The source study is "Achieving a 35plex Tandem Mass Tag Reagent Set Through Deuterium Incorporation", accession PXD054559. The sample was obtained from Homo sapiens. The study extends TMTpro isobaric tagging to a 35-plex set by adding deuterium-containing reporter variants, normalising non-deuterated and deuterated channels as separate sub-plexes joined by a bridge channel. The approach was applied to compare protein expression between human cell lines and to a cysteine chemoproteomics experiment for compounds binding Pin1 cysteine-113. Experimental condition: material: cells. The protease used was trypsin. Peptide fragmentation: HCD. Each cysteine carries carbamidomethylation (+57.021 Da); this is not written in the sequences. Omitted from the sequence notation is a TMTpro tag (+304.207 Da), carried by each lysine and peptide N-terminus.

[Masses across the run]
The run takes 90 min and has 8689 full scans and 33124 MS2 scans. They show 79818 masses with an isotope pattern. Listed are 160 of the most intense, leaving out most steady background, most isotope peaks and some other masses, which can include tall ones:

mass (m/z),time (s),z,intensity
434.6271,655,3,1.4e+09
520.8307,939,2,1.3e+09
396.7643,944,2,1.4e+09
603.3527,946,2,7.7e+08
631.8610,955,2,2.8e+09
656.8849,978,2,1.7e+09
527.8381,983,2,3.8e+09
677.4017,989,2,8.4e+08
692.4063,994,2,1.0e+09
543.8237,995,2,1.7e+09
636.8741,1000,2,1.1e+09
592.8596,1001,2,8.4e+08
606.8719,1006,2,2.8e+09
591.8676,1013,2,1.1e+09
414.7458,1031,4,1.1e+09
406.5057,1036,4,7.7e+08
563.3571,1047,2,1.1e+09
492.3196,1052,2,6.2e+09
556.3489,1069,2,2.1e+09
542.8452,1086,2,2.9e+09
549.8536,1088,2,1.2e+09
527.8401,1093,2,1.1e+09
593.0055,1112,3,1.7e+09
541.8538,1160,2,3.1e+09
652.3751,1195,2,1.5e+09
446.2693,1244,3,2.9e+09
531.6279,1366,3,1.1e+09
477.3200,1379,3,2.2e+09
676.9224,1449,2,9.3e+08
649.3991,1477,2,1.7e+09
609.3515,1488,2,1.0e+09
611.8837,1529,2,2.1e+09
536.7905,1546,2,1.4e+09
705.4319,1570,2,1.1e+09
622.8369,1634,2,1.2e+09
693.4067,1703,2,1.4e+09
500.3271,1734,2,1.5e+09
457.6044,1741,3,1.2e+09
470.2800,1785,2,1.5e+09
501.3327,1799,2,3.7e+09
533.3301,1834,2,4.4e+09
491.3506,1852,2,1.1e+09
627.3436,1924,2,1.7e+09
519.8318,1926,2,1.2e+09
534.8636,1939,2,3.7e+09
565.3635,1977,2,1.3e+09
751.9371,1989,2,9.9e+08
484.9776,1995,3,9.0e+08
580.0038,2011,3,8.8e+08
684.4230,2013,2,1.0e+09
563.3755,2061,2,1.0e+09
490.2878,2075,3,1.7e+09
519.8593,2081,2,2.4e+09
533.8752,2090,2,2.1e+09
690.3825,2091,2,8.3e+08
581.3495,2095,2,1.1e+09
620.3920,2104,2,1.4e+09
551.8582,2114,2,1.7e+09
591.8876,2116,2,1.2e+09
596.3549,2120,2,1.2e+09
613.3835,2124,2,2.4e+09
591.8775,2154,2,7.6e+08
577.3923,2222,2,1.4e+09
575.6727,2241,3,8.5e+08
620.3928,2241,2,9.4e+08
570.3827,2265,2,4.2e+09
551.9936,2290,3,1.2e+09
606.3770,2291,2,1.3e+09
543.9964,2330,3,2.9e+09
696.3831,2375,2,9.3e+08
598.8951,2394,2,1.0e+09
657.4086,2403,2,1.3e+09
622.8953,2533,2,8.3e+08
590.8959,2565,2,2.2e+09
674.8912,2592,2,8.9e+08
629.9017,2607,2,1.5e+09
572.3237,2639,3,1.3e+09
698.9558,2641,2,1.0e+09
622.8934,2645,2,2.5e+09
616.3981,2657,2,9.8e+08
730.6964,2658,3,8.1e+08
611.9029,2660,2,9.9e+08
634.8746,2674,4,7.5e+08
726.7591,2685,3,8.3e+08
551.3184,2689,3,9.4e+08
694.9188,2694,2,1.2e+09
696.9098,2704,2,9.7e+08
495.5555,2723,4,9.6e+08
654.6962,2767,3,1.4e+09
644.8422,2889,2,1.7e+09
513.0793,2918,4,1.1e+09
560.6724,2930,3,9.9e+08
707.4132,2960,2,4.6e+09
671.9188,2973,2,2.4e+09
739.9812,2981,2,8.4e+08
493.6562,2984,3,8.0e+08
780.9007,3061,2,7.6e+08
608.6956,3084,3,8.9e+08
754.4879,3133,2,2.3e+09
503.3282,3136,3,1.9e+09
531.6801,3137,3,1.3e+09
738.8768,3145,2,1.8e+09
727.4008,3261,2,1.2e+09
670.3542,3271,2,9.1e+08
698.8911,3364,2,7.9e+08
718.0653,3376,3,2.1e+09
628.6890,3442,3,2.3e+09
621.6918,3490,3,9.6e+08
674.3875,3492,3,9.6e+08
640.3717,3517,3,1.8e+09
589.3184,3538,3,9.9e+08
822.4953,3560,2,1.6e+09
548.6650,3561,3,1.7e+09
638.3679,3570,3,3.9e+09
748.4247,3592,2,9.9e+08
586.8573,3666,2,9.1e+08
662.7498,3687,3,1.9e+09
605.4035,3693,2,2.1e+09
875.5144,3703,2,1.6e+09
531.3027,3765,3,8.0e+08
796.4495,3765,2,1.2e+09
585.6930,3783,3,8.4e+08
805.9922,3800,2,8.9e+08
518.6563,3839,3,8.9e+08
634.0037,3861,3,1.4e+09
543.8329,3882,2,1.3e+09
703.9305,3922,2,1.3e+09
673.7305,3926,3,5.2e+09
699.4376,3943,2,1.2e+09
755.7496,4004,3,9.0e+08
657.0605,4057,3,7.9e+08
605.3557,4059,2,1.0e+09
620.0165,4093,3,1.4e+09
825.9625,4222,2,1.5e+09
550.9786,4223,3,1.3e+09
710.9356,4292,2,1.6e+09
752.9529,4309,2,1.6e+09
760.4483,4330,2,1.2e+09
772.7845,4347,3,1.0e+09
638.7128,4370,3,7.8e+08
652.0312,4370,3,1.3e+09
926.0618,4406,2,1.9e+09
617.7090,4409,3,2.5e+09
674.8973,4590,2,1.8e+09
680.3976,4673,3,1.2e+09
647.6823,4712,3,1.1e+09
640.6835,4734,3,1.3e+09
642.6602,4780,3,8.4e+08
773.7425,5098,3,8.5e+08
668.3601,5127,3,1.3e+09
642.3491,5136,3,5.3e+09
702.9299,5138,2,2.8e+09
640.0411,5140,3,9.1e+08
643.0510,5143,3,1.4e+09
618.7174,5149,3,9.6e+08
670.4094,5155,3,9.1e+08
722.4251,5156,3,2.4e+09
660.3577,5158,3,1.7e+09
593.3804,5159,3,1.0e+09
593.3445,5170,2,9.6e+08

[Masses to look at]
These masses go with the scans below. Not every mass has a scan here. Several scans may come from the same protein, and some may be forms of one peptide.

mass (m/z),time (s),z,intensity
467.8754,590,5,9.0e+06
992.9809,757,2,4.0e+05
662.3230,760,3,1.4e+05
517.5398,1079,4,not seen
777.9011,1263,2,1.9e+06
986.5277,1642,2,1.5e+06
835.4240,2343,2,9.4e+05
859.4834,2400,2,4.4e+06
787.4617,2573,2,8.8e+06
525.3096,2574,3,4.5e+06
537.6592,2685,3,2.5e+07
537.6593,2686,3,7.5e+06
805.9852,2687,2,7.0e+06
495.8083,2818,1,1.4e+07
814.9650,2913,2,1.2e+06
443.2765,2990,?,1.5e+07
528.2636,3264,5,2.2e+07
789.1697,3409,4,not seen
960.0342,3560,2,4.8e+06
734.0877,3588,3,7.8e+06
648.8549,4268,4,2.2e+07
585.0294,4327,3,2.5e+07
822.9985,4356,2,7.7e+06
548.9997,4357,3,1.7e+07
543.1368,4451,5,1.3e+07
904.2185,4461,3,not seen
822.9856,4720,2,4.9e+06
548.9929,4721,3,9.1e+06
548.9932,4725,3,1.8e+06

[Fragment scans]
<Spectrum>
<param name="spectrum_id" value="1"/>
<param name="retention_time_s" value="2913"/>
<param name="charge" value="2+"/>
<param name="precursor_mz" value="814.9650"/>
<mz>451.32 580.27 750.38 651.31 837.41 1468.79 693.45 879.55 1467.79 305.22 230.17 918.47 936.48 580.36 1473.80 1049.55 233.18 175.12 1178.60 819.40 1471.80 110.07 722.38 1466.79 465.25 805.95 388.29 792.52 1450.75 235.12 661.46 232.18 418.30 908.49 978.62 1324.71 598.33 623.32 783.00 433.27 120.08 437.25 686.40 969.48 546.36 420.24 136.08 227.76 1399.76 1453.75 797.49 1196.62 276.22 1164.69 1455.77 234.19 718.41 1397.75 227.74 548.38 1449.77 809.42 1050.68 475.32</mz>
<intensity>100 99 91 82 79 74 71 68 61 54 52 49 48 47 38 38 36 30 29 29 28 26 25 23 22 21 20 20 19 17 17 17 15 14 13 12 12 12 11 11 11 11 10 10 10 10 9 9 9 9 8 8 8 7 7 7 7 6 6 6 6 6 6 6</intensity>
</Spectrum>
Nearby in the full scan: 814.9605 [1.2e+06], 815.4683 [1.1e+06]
Sequences that fit:
* CDAVSVLEK (99%)
From: Cytoplasmic dynein 1 light intermediate chain 2 (DYNC1LI2, O43237)
Marked peaks: 451.32 [y1], 580.36 [y2], 693.45 [y3], 792.52 [y4], 879.55 [y5], 978.62 [y6], 1164.69 [y8], 465.25 [b1], 580.27 [b2], 651.31 [b3], 750.38 [b4], 837.41 [b5], 936.48 [b6], 1178.60 [b8], 819.40 [b5-H2O], 918.47 [b6-H2O], 437.25 [a1], 623.32 [a3], 722.38 [a4], 809.42 [a5], 908.49 [a6], 305.22 [intact tag]

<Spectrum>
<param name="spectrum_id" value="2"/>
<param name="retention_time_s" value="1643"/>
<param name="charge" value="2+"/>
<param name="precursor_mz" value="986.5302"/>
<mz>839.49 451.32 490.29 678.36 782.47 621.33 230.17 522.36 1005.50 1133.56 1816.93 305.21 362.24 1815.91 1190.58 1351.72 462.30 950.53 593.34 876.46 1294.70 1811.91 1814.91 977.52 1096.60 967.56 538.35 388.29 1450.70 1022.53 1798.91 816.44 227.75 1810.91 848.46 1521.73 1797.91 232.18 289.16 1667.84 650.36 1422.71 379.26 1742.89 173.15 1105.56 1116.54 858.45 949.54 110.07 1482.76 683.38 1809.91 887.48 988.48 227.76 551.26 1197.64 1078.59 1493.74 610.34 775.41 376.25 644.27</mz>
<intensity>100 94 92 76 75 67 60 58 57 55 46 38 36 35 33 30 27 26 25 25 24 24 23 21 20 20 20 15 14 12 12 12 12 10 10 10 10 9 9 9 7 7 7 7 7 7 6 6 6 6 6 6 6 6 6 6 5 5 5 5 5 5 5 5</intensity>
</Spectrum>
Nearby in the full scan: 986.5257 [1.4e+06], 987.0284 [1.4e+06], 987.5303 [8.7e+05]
Sequences that fit:
* GQMGPTEQGPYAK (99%)
From: Chloride channel CLIC-like protein 1 (CLCC1, Q96S66)
Marked peaks: 451.32 [y1], 522.36 [y2], 782.47 [y4], 839.49 [y5], 967.56 [y6], 1096.60 [y7], 1197.64 [y8], 1294.70 [y9], 1351.72 [y10], 1482.76 [y11], 362.24 [b1], 490.29 [b2], 621.33 [b3], 678.36 [b4], 775.41 [b5], 876.46 [b6], 1005.50 [b7], 1133.56 [b8], 1190.58 [b9], 1450.70 [b11], 1521.73 [b12], 950.53 [y6-NH3], 1078.59 [y7-H2O], 858.45 [b6-H2O], 988.48 [b7-NH3], 462.30 [a2], 593.34 [a3], 650.36 [a4], 848.46 [a6], 1105.56 [a8], 1422.71 [a11], 1493.74 [a12], 977.52 [p-H2O++], 305.21 [intact tag]

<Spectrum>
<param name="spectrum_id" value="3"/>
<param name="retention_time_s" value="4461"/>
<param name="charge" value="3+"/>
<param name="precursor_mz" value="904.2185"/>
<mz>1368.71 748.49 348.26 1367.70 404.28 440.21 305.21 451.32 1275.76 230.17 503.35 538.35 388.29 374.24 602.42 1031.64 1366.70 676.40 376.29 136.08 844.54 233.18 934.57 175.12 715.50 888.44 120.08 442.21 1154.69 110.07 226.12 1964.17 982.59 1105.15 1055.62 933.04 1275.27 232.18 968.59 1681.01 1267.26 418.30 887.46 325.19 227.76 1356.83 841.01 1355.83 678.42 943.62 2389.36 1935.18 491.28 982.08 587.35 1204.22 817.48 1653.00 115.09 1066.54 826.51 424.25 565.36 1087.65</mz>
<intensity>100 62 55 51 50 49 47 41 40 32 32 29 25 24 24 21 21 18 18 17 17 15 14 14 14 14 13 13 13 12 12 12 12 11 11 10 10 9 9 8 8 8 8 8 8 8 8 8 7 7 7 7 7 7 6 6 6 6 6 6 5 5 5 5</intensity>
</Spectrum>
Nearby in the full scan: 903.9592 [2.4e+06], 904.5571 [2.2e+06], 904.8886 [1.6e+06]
Sequences that fit:
* VVVLEVQQRPQVPSVPISK (99%)
From: Ubiquitin carboxyl-terminal hydrolase 19 (USP19, O94966)
Marked peaks: 451.32 [y1], 538.35 [y2], 748.49 [y4], 1031.64 [y7], 404.28 [b1], 503.35 [b2], 602.42 [b3], 715.50 [b4], 844.54 [b5], 943.62 [b6], 1355.83 [b9], 678.42 [b9++], 982.08 [b15++], 376.29 [a1], 325.19 [internal-PQV], 305.21 [intact tag], 982.59 [b15++ isotope], 1356.83 [b9 isotope]

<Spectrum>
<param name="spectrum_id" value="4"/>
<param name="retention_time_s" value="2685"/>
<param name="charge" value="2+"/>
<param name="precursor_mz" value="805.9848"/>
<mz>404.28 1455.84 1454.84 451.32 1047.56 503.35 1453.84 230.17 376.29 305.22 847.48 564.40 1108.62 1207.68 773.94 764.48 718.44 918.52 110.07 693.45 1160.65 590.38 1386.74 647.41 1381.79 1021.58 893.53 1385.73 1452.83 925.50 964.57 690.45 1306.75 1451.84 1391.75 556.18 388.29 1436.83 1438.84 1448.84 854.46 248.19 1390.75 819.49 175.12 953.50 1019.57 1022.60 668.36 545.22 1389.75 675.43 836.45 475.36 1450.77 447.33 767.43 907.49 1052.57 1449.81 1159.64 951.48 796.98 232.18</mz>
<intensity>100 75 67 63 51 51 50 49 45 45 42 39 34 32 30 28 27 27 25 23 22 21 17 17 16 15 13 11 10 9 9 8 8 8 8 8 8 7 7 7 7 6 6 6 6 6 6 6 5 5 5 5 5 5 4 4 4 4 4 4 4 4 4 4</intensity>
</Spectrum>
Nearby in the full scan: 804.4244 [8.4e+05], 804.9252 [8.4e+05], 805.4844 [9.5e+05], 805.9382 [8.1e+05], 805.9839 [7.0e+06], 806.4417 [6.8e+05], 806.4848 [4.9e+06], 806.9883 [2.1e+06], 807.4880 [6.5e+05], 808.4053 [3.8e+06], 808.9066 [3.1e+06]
Sequences that fit:
* VVSGAEAELK (99%)
From: Obscurin-like protein 1 (OBSL1, O75147)
Marked peaks: 451.32 [y1], 564.40 [y2], 693.45 [y3], 764.48 [y4], 893.53 [y5], 964.57 [y6], 1021.58 [y7], 1108.62 [y8], 1207.68 [y9], 404.28 [b1], 503.35 [b2], 590.38 [b3], 647.41 [b4], 718.44 [b5], 847.48 [b6], 918.52 [b7], 1047.56 [b8], 1160.65 [b9], 675.43 [y3-H2O], 376.29 [a1], 475.36 [a2], 690.45 [a5], 819.49 [a6], 1019.57 [a8], 796.98 [p-H2O++], 305.22 [intact tag]

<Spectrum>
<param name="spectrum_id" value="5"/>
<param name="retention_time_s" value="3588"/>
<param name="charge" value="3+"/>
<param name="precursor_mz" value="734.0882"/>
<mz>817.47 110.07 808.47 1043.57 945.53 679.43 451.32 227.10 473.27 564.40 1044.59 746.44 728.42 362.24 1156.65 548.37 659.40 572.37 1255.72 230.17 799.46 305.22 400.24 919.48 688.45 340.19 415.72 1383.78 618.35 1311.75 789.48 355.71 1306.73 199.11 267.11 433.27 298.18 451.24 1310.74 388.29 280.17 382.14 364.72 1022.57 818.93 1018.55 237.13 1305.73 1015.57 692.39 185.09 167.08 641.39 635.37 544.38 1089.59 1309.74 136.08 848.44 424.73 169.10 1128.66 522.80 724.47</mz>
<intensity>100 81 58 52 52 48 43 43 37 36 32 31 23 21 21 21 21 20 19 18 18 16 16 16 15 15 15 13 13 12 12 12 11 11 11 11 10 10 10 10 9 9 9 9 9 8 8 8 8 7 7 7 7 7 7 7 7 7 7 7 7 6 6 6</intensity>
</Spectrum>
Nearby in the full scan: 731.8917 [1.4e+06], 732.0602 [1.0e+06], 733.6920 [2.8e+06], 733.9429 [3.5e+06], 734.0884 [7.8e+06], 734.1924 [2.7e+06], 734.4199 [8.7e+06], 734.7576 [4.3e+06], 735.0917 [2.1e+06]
Sequences that fit:
* GPLSSAPEIVHEDLK (99%)
From: Cyclin-dependent kinase 16 (CDK16, Q00536)
Marked peaks: 451.32 [y1], 564.40 [y2], 679.43 [y3], 808.47 [y4], 945.53 [y5], 473.27 [y5++], 522.80 [y6++], 1383.78 [y9], 692.39 [y9++], 362.24 [b1], 572.37 [b3], 659.40 [b4], 746.44 [b5], 817.47 [b6], 1043.57 [b8], 1156.65 [b9], 1255.72 [b10], 818.93 [b13++], 641.39 [b4-H2O], 799.46 [b6-H2O], 544.38 [a3], 789.48 [a6], 1015.57 [a8], 1128.66 [a9], 169.10 [internal-AP], 199.11 [internal-PE-CO], 227.10 [internal-PE], 237.13 [internal-VH], 267.11 [internal-HE], 280.17 [internal-PLS-H2O], 298.18 [internal-PLS], 340.19 [internal-PEI], 382.14 [internal-HED], 110.07 [H immonium], 305.22 [intact tag]
Probable second peptide in the scan: QGQETAVAPSLVAPALNKPK/4 at m/z 733.69, with 548.37 [y2], 618.35 [b3], 848.44 [b5], 919.48 [b6], 1018.55 [b7], 1089.59 [b8]

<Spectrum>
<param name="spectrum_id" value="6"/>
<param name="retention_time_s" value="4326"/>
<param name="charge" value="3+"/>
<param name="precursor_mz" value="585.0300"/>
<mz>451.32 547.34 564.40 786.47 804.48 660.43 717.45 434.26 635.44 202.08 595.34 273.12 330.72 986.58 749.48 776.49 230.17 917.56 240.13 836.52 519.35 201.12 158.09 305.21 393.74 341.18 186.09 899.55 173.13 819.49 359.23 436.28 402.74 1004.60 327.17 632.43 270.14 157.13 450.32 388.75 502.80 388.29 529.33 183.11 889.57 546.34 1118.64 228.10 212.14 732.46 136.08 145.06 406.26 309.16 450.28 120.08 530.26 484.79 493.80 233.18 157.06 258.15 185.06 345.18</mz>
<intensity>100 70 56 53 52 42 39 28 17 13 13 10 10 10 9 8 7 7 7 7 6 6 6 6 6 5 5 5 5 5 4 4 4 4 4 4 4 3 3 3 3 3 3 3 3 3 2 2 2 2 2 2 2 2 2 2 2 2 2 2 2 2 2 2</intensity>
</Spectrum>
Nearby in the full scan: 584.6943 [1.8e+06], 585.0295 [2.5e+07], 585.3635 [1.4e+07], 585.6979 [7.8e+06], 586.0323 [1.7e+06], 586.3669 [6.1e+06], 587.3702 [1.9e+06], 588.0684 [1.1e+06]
Sequences that fit:
* EIIGSLSNAIK (99%)
From: F-BAR domain only protein 2 (FCHO2, Q0JRZ9)
Marked peaks: 451.32 [y1], 564.40 [y2], 635.44 [y3], 749.48 [y4], 836.52 [y5], 434.26 [b1], 547.34 [b2], 660.43 [b3], 717.45 [b4], 804.48 [b5], 917.56 [b6], 1004.60 [b7], 1118.64 [b8], 732.46 [y4-NH3], 819.49 [y5-NH3], 529.33 [b2-H2O], 786.47 [b5-H2O], 899.55 [b6-H2O], 986.58 [b7-H2O], 406.26 [a1], 519.35 [a2], 632.43 [a3], 776.49 [a5], 889.57 [a6], 145.06 [internal-GS], 158.09 [internal-NA-CO], 173.13 [internal-SL-CO], 183.11 [internal-SL-H2O], 186.09 [internal-NA], 201.12 [internal-SL], 202.08 [internal-SN], 240.13 [internal-IGS-H2O], 258.15 [internal-IGS], 273.12 [internal-SNA], 345.18 [internal-GSLS], 305.21 [intact tag]

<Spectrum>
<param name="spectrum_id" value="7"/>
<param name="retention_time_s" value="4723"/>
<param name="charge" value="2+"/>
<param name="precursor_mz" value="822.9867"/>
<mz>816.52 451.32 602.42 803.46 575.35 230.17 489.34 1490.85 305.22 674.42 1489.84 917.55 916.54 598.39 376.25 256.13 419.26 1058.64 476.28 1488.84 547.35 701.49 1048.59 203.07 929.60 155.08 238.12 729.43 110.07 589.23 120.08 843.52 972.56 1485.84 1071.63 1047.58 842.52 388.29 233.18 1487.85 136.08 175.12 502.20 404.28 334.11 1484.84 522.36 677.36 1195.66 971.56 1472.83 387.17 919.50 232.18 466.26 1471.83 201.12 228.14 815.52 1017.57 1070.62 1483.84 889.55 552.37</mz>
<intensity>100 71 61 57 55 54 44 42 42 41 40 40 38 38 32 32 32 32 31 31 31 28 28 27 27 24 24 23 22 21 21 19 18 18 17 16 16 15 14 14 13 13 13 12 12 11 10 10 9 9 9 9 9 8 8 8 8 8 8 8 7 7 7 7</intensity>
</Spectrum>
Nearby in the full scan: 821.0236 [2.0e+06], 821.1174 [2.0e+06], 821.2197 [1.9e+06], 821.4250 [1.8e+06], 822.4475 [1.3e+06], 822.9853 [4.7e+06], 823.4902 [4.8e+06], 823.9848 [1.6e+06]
Sequences that fit:
* NGVVELMFK (99%)
From: Cytosolic carboxypeptidase 1 (AGTPBP1, Q9UPW5)
Marked peaks: 451.32 [y1], 598.39 [y2], 729.43 [y3], 842.52 [y4], 971.56 [y5], 1070.62 [y6], 419.26 [b1], 476.28 [b2], 575.35 [b3], 674.42 [b4], 803.46 [b5], 916.54 [b6], 1047.58 [b7], 547.35 [a3], 120.08 [F immonium], 305.22 [intact tag], 917.55 [b6 isotope]

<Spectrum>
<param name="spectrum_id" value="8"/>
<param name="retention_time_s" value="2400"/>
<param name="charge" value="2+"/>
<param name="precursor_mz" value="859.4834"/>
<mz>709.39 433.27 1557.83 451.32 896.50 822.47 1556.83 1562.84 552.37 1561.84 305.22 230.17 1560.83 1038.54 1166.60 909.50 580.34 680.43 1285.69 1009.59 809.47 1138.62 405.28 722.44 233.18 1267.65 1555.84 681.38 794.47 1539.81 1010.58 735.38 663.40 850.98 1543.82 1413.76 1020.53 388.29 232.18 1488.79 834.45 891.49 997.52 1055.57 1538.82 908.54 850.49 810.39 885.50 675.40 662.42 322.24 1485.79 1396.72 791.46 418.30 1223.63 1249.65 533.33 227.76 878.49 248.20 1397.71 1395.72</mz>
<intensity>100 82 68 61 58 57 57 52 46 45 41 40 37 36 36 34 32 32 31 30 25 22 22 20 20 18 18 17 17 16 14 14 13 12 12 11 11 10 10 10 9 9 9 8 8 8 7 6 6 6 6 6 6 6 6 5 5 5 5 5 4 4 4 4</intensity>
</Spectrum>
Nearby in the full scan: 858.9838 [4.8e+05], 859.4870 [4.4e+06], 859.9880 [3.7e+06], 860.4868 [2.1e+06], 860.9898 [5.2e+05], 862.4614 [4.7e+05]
Sequences that fit:
* QFELSEQTK (99%)
From: Deoxyribonuclease TATDN1 (TATDN1, Q6P1N9)
Marked peaks: 451.32 [y1], 552.37 [y2], 680.43 [y3], 809.47 [y4], 896.50 [y5], 1009.59 [y6], 1138.62 [y7], 1285.69 [y8], 433.27 [b1], 580.34 [b2], 709.39 [b3], 822.47 [b4], 909.50 [b5], 1038.54 [b6], 1166.60 [b7], 1267.65 [b8], 662.42 [y3-H2O], 663.40 [y3-NH3], 791.46 [y4-H2O], 878.49 [y5-H2O], 891.49 [b5-H2O], 1020.53 [b6-H2O], 1249.65 [b8-H2O], 405.28 [a1], 794.47 [a4], 850.49 [p-H2O++], 850.98 [p-NH3++], 305.22 [intact tag]
Probable second peptide in the scan: LDSDVYPSSK/2 at m/z 859.98, with 533.33 [b2], 722.44 [y4], 735.38 [b4], 834.45 [b5], 885.50 [y5], 997.52 [b6]

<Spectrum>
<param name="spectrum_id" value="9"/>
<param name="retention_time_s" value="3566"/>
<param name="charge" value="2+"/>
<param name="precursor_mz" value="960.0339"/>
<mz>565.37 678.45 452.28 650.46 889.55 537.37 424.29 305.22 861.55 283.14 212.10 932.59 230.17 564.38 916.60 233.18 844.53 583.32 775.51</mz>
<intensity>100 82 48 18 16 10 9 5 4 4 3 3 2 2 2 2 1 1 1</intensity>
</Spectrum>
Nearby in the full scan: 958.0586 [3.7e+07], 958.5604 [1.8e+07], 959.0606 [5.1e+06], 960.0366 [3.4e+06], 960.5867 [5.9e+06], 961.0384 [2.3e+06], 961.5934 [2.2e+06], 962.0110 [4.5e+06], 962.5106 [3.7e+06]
Sequences that fit:
* FMITGGNLQDSK (60%)
* something unlisted (40%)
From: Deoxyribonuclease TATDN1 (TATDN1, Q6P1N9), if the peptide is right
Marked peaks: 452.28 [b1], 583.32 [b2], 424.29 [a1], 305.22 [intact tag]

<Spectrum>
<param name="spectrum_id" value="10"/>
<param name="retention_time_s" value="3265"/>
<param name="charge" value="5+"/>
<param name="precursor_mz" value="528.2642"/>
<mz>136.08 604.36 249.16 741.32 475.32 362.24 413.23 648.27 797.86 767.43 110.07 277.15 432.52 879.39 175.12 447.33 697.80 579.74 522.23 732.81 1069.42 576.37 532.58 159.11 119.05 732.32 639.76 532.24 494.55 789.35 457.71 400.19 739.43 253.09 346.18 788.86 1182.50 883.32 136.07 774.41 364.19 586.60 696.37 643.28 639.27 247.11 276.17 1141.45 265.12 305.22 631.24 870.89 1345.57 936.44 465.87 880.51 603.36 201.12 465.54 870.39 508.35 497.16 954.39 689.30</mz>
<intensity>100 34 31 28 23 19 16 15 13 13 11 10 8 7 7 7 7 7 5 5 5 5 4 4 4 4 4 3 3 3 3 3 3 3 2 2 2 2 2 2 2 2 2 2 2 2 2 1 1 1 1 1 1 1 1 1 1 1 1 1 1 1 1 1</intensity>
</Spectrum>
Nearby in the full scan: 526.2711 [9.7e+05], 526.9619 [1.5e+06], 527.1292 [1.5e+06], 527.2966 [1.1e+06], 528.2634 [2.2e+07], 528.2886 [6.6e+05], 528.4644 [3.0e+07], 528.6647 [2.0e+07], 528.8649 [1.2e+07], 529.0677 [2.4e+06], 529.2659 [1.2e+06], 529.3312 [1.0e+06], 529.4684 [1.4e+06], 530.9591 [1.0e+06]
Sequences that fit:
* GLEYLYLSVHDEDRDDHTR (99%)
From: Cytoplasmic dynein 1 light intermediate chain 2 (DYNC1LI2, O43237)
Marked peaks: 175.12 [y1], 276.17 [y2], 413.23 [y3], 643.28 [y5], 400.19 [y6++], 457.71 [y7++], 522.23 [y8++], 579.74 [y9++], 648.27 [y10++], 432.52 [y10+++], 697.80 [y11++], 465.54 [y11+++], 741.32 [y12++], 494.55 [y12+++], 797.86 [y13++], 532.24 [y13+++], 879.39 [y14++], 586.60 [y14+++], 362.24 [b1], 475.32 [b2], 604.36 [b3], 767.43 [b4], 880.51 [b5], 1141.45 [y9-NH3], 639.27 [y10-H2O++], 639.76 [y10-NH3++], 689.30 [y11-NH3++], 732.32 [y12-H2O++], 732.81 [y12-NH3++], 788.86 [y13-H2O++], 789.35 [y13-NH3++], 870.39 [y14-H2O++], 870.89 [y14-NH3++], 447.33 [a2], 576.37 [a3], 739.43 [a4], 201.12 [internal-LS], 249.16 [internal-YL-CO], 253.09 [internal-HD], 277.15 [internal-YL], 346.18 [internal-YLS-H2O], 364.19 [internal-YLS], 497.16 [internal-HDED], 110.07 [H immonium], 136.08 [Y immonium], 305.22 [intact tag], 465.87 [y11+++ isotope], 532.58 [y13+++ isotope]

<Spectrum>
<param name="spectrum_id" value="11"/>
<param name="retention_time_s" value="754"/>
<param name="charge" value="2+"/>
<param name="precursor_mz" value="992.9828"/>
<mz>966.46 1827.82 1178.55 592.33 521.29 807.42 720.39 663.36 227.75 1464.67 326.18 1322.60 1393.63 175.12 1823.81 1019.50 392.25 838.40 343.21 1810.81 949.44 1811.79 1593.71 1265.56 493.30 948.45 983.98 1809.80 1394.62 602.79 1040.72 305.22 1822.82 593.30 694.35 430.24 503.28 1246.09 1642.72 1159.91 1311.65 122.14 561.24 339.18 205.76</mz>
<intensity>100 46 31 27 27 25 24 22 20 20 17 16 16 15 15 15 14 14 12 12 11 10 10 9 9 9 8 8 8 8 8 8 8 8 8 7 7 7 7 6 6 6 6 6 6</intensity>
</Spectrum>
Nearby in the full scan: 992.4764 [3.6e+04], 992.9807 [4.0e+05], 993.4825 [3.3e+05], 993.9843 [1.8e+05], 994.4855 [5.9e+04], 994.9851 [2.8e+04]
Sequences that fit:
* SEAAGSPDQGSTYSPAR (99%)
From: Chloride channel CLIC-like protein 1 (CLCC1, Q96S66)
Marked peaks: 175.12 [y1], 343.21 [y3], 430.24 [y4], 593.30 [y5], 694.35 [y6], 838.40 [y8], 966.46 [y9], 1178.55 [y11], 1265.56 [y12], 1322.60 [y13], 1393.63 [y14], 1464.67 [y15], 1593.71 [y16], 392.25 [b1], 521.29 [b2], 592.33 [b3], 663.36 [b4], 720.39 [b5], 807.42 [b6], 1019.50 [b8], 1642.72 [b14], 1810.81 [b16], 326.18 [y3-NH3], 948.45 [y9-H2O], 949.44 [y9-NH3], 503.28 [b2-H2O], 493.30 [a2], 983.98 [p-H2O++], 305.22 [intact tag]

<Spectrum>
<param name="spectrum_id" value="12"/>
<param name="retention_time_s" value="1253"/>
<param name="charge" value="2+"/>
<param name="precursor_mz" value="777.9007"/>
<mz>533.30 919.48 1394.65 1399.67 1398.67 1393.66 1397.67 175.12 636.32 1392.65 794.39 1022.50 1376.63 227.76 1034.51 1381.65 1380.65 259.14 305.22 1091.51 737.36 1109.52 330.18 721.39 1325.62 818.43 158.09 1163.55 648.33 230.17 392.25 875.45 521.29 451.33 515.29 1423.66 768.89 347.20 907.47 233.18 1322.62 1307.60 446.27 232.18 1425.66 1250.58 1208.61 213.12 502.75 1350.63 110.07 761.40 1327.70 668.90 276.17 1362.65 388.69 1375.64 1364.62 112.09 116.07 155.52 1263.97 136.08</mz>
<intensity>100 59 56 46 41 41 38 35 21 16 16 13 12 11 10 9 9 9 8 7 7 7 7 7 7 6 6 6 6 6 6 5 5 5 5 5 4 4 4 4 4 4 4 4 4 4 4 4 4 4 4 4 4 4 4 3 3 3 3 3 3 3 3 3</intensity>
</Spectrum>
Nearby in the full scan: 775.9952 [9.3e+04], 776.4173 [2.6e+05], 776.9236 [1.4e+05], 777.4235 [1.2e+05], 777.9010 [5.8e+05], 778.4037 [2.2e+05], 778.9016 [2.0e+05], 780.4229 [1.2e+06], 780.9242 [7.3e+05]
Sequences that fit:
* SEDTGLDSVATR (99%)
From: Ubiquitin carboxyl-terminal hydrolase 19 (USP19, O94966)
Marked peaks: 175.12 [y1], 276.17 [y2], 347.20 [y3], 446.27 [y4], 533.30 [y5], 648.33 [y6], 818.43 [y8], 919.48 [y9], 1034.51 [y10], 1163.55 [y11], 392.25 [b1], 521.29 [b2], 636.32 [b3], 737.36 [b4], 794.39 [b5], 907.47 [b6], 1022.50 [b7], 1109.52 [b8], 1208.61 [b9], 158.09 [y1-NH3], 259.14 [y2-NH3], 330.18 [y3-NH3], 515.29 [y5-H2O], 1091.51 [b8-H2O], 1362.65 [b11-H2O], 768.89 [p-H2O++], 112.09 [R-NH3 immonium], 305.22 [intact tag]

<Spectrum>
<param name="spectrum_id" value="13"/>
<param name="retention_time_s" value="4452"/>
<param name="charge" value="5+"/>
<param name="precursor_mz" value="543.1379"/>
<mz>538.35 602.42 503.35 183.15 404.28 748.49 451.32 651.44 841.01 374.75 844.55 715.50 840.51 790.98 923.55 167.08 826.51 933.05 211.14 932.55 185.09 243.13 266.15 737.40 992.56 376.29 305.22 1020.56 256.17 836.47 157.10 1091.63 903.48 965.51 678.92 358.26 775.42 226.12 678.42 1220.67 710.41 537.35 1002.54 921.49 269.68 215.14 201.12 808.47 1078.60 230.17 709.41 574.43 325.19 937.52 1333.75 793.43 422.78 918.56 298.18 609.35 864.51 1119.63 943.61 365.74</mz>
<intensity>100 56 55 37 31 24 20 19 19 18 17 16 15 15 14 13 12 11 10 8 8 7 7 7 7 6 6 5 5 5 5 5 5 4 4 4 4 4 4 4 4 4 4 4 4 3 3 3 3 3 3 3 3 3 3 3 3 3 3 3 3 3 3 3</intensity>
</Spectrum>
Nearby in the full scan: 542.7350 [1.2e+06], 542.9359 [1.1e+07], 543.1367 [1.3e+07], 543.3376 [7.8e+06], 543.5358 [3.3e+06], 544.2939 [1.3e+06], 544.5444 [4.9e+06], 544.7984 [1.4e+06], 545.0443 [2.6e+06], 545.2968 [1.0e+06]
Sequences that fit:
* VVVLEVQQRPQVPSVPISK picked at isotope +1 (99%)
From: Ubiquitin carboxyl-terminal hydrolase 19 (USP19, O94966)
Marked peaks: 451.32 [y1], 538.35 [y2], 269.68 [y2++], 651.44 [y3], 748.49 [y4], 374.75 [y4++], 404.28 [b1], 503.35 [b2], 602.42 [b3], 715.50 [b4], 844.55 [b5], 943.61 [b6], 678.42 [b9++], 790.98 [b11++], 840.51 [b12++], 932.55 [b14++], 365.74 [y4-H2O++], 923.55 [b14-H2O++], 376.29 [a1], 574.43 [a3], 157.10 [internal-PS-CO], 167.08 [internal-PS-H2O], 183.15 [internal-PI-CO], 185.09 [internal-PS], 201.12 [internal-IS], 211.14 [internal-PI], 215.14 [internal-LE-CO], 226.12 [internal-PQ], 243.13 [internal-LE], 298.18 [internal-PIS], 325.19 [internal-PQV], 305.22 [intact tag], 678.92 [b9++ isotope], 841.01 [b12++ isotope], 933.05 [b14++ isotope]

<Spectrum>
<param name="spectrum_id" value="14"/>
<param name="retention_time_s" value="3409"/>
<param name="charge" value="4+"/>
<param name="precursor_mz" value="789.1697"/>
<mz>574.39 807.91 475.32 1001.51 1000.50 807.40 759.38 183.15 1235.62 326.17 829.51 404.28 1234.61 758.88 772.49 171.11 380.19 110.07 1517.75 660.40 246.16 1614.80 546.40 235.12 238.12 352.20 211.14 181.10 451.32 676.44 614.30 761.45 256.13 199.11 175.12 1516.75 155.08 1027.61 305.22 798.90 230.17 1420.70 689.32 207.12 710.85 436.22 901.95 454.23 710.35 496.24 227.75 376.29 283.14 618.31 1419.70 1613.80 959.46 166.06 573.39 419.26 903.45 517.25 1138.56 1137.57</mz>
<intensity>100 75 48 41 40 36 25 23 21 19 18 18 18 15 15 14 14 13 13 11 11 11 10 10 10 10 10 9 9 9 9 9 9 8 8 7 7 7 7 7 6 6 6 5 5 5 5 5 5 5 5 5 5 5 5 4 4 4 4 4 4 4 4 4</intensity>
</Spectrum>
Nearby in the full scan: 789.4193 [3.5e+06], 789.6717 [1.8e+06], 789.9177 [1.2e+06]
Sequences that fit:
* VAVPTGPTPLDSTPPGGAPHPLTGQEEAR (99%)
From: Ubiquitin carboxyl-terminal hydrolase 19 (USP19, O94966)
Marked peaks: 175.12 [y1], 246.16 [y2], 689.32 [y6], 903.45 [y8], 1000.50 [y9], 1137.57 [y10], 1234.61 [y11], 1419.70 [y14], 710.35 [y14++], 1516.75 [y15], 758.88 [y15++], 1613.80 [y16], 807.40 [y16++], 404.28 [b1], 475.32 [b2], 574.39 [b3], 772.49 [b5], 829.51 [b6], 1027.61 [b8], 798.90 [y16-NH3++], 376.29 [a1], 546.40 [a3], 155.08 [internal-GP], 171.11 [internal-AV], 181.10 [internal-PT-H2O], 183.15 [internal-PL-CO], 199.11 [internal-PT], 207.12 [internal-PH-CO], 211.14 [internal-PL], 235.12 [internal-PH], 238.12 [internal-PTG-H2O], 256.13 [internal-PTG], 283.14 [internal-PGGA], 326.17 [internal-PLD], 380.19 [internal-PPGGA], 454.23 [internal-PTGPT], 517.25 [internal-PGGAPH], 110.07 [H immonium], 305.22 [intact tag], 710.85 [y14++ isotope], 759.38 [y15++ isotope], 1001.51 [y9 isotope], 1138.56 [y10 isotope], 1235.62 [y11 isotope], 1420.70 [y14 isotope], 1517.75 [y15 isotope]

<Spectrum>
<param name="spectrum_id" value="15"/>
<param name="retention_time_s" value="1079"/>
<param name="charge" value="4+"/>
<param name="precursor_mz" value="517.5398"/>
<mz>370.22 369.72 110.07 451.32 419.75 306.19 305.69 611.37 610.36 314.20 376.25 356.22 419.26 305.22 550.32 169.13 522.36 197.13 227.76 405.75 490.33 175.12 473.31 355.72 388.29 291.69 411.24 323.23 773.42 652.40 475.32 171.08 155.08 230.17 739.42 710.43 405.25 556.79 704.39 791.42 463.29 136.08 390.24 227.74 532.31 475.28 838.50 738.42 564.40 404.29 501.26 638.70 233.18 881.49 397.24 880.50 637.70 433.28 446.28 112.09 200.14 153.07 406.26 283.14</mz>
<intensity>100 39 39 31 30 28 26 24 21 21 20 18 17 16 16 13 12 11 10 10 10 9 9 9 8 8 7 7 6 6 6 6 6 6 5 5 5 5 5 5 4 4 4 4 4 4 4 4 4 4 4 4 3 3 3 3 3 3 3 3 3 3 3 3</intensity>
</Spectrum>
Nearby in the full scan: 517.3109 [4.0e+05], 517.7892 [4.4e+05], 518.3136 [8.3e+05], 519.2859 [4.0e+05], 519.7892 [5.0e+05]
Sequences that fit:
* TGSPGSPGAGGVQSTAK (95%)
From: Cytoplasmic dynein 1 light intermediate chain 2 (DYNC1LI2, O43237)
Marked peaks: 451.32 [y1], 522.36 [y2], 710.43 [y4], 355.72 [y4++], 838.50 [y5], 419.75 [y5++], 406.26 [b1], 463.29 [b2], 550.32 [b3], 704.39 [b5], 791.42 [b6], 411.24 [y5-NH3++], 532.31 [b3-H2O], 773.42 [b6-H2O], 305.22 [intact tag]

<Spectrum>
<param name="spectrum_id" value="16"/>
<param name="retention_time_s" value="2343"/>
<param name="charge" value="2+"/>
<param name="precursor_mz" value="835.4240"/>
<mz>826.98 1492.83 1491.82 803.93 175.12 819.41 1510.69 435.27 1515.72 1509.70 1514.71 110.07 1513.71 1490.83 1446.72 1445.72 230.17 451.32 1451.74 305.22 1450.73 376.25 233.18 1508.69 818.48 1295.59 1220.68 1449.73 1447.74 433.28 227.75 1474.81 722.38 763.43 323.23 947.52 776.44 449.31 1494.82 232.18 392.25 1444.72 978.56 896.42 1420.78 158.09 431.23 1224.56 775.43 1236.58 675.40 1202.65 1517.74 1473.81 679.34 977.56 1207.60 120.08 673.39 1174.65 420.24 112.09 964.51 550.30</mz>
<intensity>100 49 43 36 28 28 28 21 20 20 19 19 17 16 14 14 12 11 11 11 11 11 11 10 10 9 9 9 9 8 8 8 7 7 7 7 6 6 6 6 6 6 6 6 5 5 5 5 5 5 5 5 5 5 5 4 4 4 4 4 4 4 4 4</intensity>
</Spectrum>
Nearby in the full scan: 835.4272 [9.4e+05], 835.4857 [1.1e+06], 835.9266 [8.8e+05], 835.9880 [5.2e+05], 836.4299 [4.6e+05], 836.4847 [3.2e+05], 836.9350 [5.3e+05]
Sequences that fit:
* AAGAAESEEDFLR (90%)
From: Tubulin polyglutamylase complex subunit 1 (TPGS1, Q6ZTW0)
Marked peaks: 175.12 [y1], 435.27 [y3], 550.30 [y4], 679.34 [y5], 376.25 [b1], 775.43 [b6], 158.09 [y1-NH3], 112.09 [R-NH3 immonium], 120.08 [F immonium], 305.22 [intact tag]

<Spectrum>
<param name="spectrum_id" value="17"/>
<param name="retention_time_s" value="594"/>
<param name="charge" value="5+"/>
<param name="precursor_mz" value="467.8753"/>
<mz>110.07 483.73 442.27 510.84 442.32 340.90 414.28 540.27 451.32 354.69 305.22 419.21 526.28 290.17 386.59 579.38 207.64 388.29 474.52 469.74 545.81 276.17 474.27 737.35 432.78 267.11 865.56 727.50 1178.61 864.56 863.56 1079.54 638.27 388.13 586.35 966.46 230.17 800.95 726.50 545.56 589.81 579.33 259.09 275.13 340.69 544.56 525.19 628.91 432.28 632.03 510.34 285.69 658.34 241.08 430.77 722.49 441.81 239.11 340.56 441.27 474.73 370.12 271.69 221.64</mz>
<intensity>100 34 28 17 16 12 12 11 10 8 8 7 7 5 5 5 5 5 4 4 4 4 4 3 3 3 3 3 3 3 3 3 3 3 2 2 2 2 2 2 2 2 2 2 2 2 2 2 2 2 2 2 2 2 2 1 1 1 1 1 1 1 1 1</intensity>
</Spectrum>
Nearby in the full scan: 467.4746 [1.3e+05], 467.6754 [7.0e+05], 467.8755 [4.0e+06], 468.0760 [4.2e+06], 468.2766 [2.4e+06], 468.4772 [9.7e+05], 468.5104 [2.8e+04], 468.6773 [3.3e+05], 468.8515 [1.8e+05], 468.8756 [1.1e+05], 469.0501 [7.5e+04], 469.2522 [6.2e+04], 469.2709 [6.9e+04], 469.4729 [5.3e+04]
Sequences that fit:
* HHEEEIVHHKK (99%)
From: ATPase inhibitor, mitochondrial (ATP5IF1, Q9UII2)
Marked peaks: 451.32 [y1], 442.32 [y2++], 510.84 [y3++], 340.90 [y3+++], 579.38 [y4++], 386.59 [y4+++], 628.91 [y5++], 586.35 [y9+++], 632.03 [y10+++], 442.27 [b1], 221.64 [b1++], 579.33 [b2], 290.17 [b2++], 354.69 [b3++], 419.21 [b4++], 966.46 [b5], 483.73 [b5++], 1079.54 [b6], 540.27 [b6++], 1178.61 [b7], 589.81 [b7++], 658.34 [b8++], 474.73 [b5-H2O++], 414.28 [a1], 239.11 [internal-HE-CO], 241.08 [internal-EE-H2O], 259.09 [internal-EE], 267.11 [internal-HE], 275.13 [internal-HH], 370.12 [internal-EEE-H2O], 388.13 [internal-EEE], 525.19 [internal-HEEE], 110.07 [H immonium], 305.22 [intact tag]

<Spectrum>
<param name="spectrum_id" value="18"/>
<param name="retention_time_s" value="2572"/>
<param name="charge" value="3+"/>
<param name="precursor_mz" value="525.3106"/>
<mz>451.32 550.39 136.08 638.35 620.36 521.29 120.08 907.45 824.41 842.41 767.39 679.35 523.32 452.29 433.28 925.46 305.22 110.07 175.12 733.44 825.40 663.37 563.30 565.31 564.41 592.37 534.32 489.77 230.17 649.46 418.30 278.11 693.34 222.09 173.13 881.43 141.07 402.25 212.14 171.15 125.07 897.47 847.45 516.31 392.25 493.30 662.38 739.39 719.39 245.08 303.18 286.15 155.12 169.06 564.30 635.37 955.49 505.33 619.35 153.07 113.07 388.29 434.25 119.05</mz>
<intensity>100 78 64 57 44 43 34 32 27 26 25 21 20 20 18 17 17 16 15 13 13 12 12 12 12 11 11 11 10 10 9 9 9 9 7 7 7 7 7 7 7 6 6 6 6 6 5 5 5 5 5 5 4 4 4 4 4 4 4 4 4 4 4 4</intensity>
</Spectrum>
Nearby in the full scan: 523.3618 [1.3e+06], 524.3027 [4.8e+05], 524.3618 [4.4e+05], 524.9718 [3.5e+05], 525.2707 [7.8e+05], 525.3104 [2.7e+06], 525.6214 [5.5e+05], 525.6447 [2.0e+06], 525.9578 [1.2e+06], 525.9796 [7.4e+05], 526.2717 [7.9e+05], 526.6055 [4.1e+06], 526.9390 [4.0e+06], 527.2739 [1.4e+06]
Sequences that fit:
* FADEGTVVK (99%)
From: Putative E3 ubiquitin-protein ligase UBR7 (UBR7, Q8N806)
Marked peaks: 451.32 [y1], 550.39 [y2], 649.46 [y3], 452.29 [b1], 523.32 [b2], 638.35 [b3], 767.39 [b4], 824.41 [b5], 925.46 [b6], 907.45 [b6-H2O], 739.39 [a4], 897.47 [a6], 245.08 [internal-DE], 120.08 [F immonium], 305.22 [intact tag]

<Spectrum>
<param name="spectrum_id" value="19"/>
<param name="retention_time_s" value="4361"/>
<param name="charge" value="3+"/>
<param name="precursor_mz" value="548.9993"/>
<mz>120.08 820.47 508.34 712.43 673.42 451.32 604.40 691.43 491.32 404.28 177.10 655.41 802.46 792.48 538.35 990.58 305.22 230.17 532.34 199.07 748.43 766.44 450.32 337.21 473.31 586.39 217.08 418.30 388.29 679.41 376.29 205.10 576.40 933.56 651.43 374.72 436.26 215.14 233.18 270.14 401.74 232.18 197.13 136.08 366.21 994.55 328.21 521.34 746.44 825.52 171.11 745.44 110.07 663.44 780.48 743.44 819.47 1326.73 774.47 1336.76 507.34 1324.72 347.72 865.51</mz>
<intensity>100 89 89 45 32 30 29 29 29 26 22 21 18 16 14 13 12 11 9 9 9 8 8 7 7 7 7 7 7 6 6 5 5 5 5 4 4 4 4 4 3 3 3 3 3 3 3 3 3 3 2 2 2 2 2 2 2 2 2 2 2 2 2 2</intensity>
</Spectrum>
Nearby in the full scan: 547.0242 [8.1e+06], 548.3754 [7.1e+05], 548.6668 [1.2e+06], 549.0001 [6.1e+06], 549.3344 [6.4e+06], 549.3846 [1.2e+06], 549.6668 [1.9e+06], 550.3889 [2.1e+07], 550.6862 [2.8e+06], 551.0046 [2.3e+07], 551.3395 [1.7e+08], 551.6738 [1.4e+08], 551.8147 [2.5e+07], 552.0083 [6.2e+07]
Sequences that fit:
* VSLSEIGFGK (99%)
From: Cyclin-dependent kinase 16 (CDK16, Q00536)
Marked peaks: 451.32 [y1], 508.34 [y2], 655.41 [y3], 328.21 [y3++], 712.43 [y4], 825.52 [y5], 404.28 [b1], 491.32 [b2], 604.40 [b3], 691.43 [b4], 820.47 [b5], 933.56 [b6], 990.58 [b7], 473.31 [b2-H2O], 586.39 [b3-H2O], 673.42 [b4-H2O], 802.46 [b5-H2O], 376.29 [a1], 576.40 [a3], 663.44 [a4], 792.48 [a5], 171.11 [internal-IG], 177.10 [internal-GF-CO], 199.07 [internal-SE-H2O], 205.10 [internal-GF], 217.08 [internal-SE], 120.08 [F immonium], 305.22 [intact tag]

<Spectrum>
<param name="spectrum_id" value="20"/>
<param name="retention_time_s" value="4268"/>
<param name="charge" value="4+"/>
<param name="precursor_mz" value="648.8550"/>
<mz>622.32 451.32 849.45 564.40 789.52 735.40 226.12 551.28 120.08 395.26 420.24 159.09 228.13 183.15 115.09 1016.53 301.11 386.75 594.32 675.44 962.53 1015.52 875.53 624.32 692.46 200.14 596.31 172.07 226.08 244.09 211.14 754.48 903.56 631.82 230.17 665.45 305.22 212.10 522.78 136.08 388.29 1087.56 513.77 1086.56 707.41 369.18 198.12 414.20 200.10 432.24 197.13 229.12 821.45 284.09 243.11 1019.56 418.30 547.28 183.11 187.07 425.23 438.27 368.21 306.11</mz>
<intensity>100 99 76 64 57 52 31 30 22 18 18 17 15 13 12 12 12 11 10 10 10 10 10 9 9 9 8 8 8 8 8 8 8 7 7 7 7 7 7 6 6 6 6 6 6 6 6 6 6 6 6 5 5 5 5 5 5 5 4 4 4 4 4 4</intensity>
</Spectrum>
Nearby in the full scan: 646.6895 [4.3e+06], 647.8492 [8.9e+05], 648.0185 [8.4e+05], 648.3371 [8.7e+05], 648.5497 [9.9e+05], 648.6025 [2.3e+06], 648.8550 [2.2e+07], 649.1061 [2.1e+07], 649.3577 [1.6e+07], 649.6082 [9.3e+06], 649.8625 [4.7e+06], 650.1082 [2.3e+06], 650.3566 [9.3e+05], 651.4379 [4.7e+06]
Sequences that fit:
* DMALNIGNEIDAQNPQIK (99%)
From: Synaptosomal-associated protein 23 (SNAP23, O00161)
Marked peaks: 451.32 [y1], 564.40 [y2], 692.46 [y3], 789.52 [y4], 395.26 [y4++], 903.56 [y5], 420.24 [b1], 551.28 [b2], 622.32 [b3], 735.40 [b4], 849.45 [b5], 962.53 [b6], 1019.56 [b7], 675.44 [y3-NH3], 386.75 [y4-NH3++], 594.32 [a3], 707.41 [a4], 821.45 [a5], 172.07 [internal-GN], 187.07 [internal-DA], 198.12 [internal-PQ-CO], 200.10 [internal-AQ], 200.14 [internal-LN-CO], 212.10 [internal-NP], 226.08 [internal-NE-H2O], 226.12 [internal-PQ], 228.13 [internal-LN], 229.12 [internal-ID], 243.11 [internal-QN], 244.09 [internal-NE], 301.11 [internal-GNE], 414.20 [internal-IGNE], 305.22 [intact tag]

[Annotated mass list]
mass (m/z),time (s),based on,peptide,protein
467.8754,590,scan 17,HHEEEIVHHKK,ATP5IF1
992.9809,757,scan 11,SEAAGSPDQGSTYSPAR,CLCC1
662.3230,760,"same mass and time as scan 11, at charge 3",SEAAGSPDQGSTYSPAR,CLCC1
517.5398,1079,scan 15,TGSPGSPGAGGVQSTAK,DYNC1LI2
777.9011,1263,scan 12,SEDTGLDSVATR,USP19
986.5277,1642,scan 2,GQMGPTEQGPYAK,CLCC1
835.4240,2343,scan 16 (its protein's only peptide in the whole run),AAGAAESEEDFLR,TPGS1 (rests on one peptide)
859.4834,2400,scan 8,QFELSEQTK,TATDN1
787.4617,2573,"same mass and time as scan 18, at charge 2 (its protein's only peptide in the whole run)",FADEGTVVK,UBR7 (rests on one peptide)
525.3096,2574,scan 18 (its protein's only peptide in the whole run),FADEGTVVK,UBR7 (rests on one peptide)
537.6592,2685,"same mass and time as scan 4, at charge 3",VVSGAEAELK,OBSL1
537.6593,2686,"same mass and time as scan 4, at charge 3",VVSGAEAELK,OBSL1
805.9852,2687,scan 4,VVSGAEAELK,OBSL1
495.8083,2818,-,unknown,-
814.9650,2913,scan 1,CDAVSVLEK,DYNC1LI2
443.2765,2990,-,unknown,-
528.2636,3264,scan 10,GLEYLYLSVHDEDRDDHTR,DYNC1LI2
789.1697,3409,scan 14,VAVPTGPTPLDSTPPGGAPHPLTGQEEAR,USP19
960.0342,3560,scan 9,FMITGGNLQDSK (uncertain),"TATDN1, if the peptide is right"
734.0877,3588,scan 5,GPLSSAPEIVHEDLK,CDK16
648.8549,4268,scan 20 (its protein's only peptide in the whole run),DMALNIGNEIDAQNPQIK,SNAP23 (rests on one peptide)
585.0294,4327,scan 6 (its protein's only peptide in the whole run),EIIGSLSNAIK,FCHO2 (rests on one peptide)
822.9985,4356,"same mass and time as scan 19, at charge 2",VSLSEIGFGK,CDK16
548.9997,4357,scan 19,VSLSEIGFGK,CDK16
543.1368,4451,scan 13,VVVLEVQQRPQVPSVPISK picked at isotope +1,USP19
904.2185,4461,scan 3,VVVLEVQQRPQVPSVPISK,USP19
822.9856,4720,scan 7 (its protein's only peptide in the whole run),NGVVELMFK,AGTPBP1 (rests on one peptide)
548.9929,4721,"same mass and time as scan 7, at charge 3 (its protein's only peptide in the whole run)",NGVVELMFK,AGTPBP1 (rests on one peptide)
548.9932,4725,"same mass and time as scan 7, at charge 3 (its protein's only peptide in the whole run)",NGVVELMFK,AGTPBP1 (rests on one peptide)

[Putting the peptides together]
- Scans 1, 10 and 15: 3 peptides of Cytoplasmic dynein 1 light intermediate chain 2 (DYNC1LI2, O43237). These scans cover residues 85-103, 234-242 and 441-457 of its 492 residues.
- Scans 2 and 11: 2 peptides of Chloride channel CLIC-like protein 1 (CLCC1, Q96S66). These scans cover residues 402-414 and 519-535 of its 551 residues.
- Scans 3, 12, 13 and 14: 3 peptides of Ubiquitin carboxyl-terminal hydrolase 19 (USP19, O94966). These scans cover residues 395-423, 434-445 and 772-790 of its 1318 residues.
- Scans 5 and 19: 2 peptides of Cyclin-dependent kinase 16 (CDK16, Q00536). These scans cover residues 61-75 and 152-161 of its 496 residues.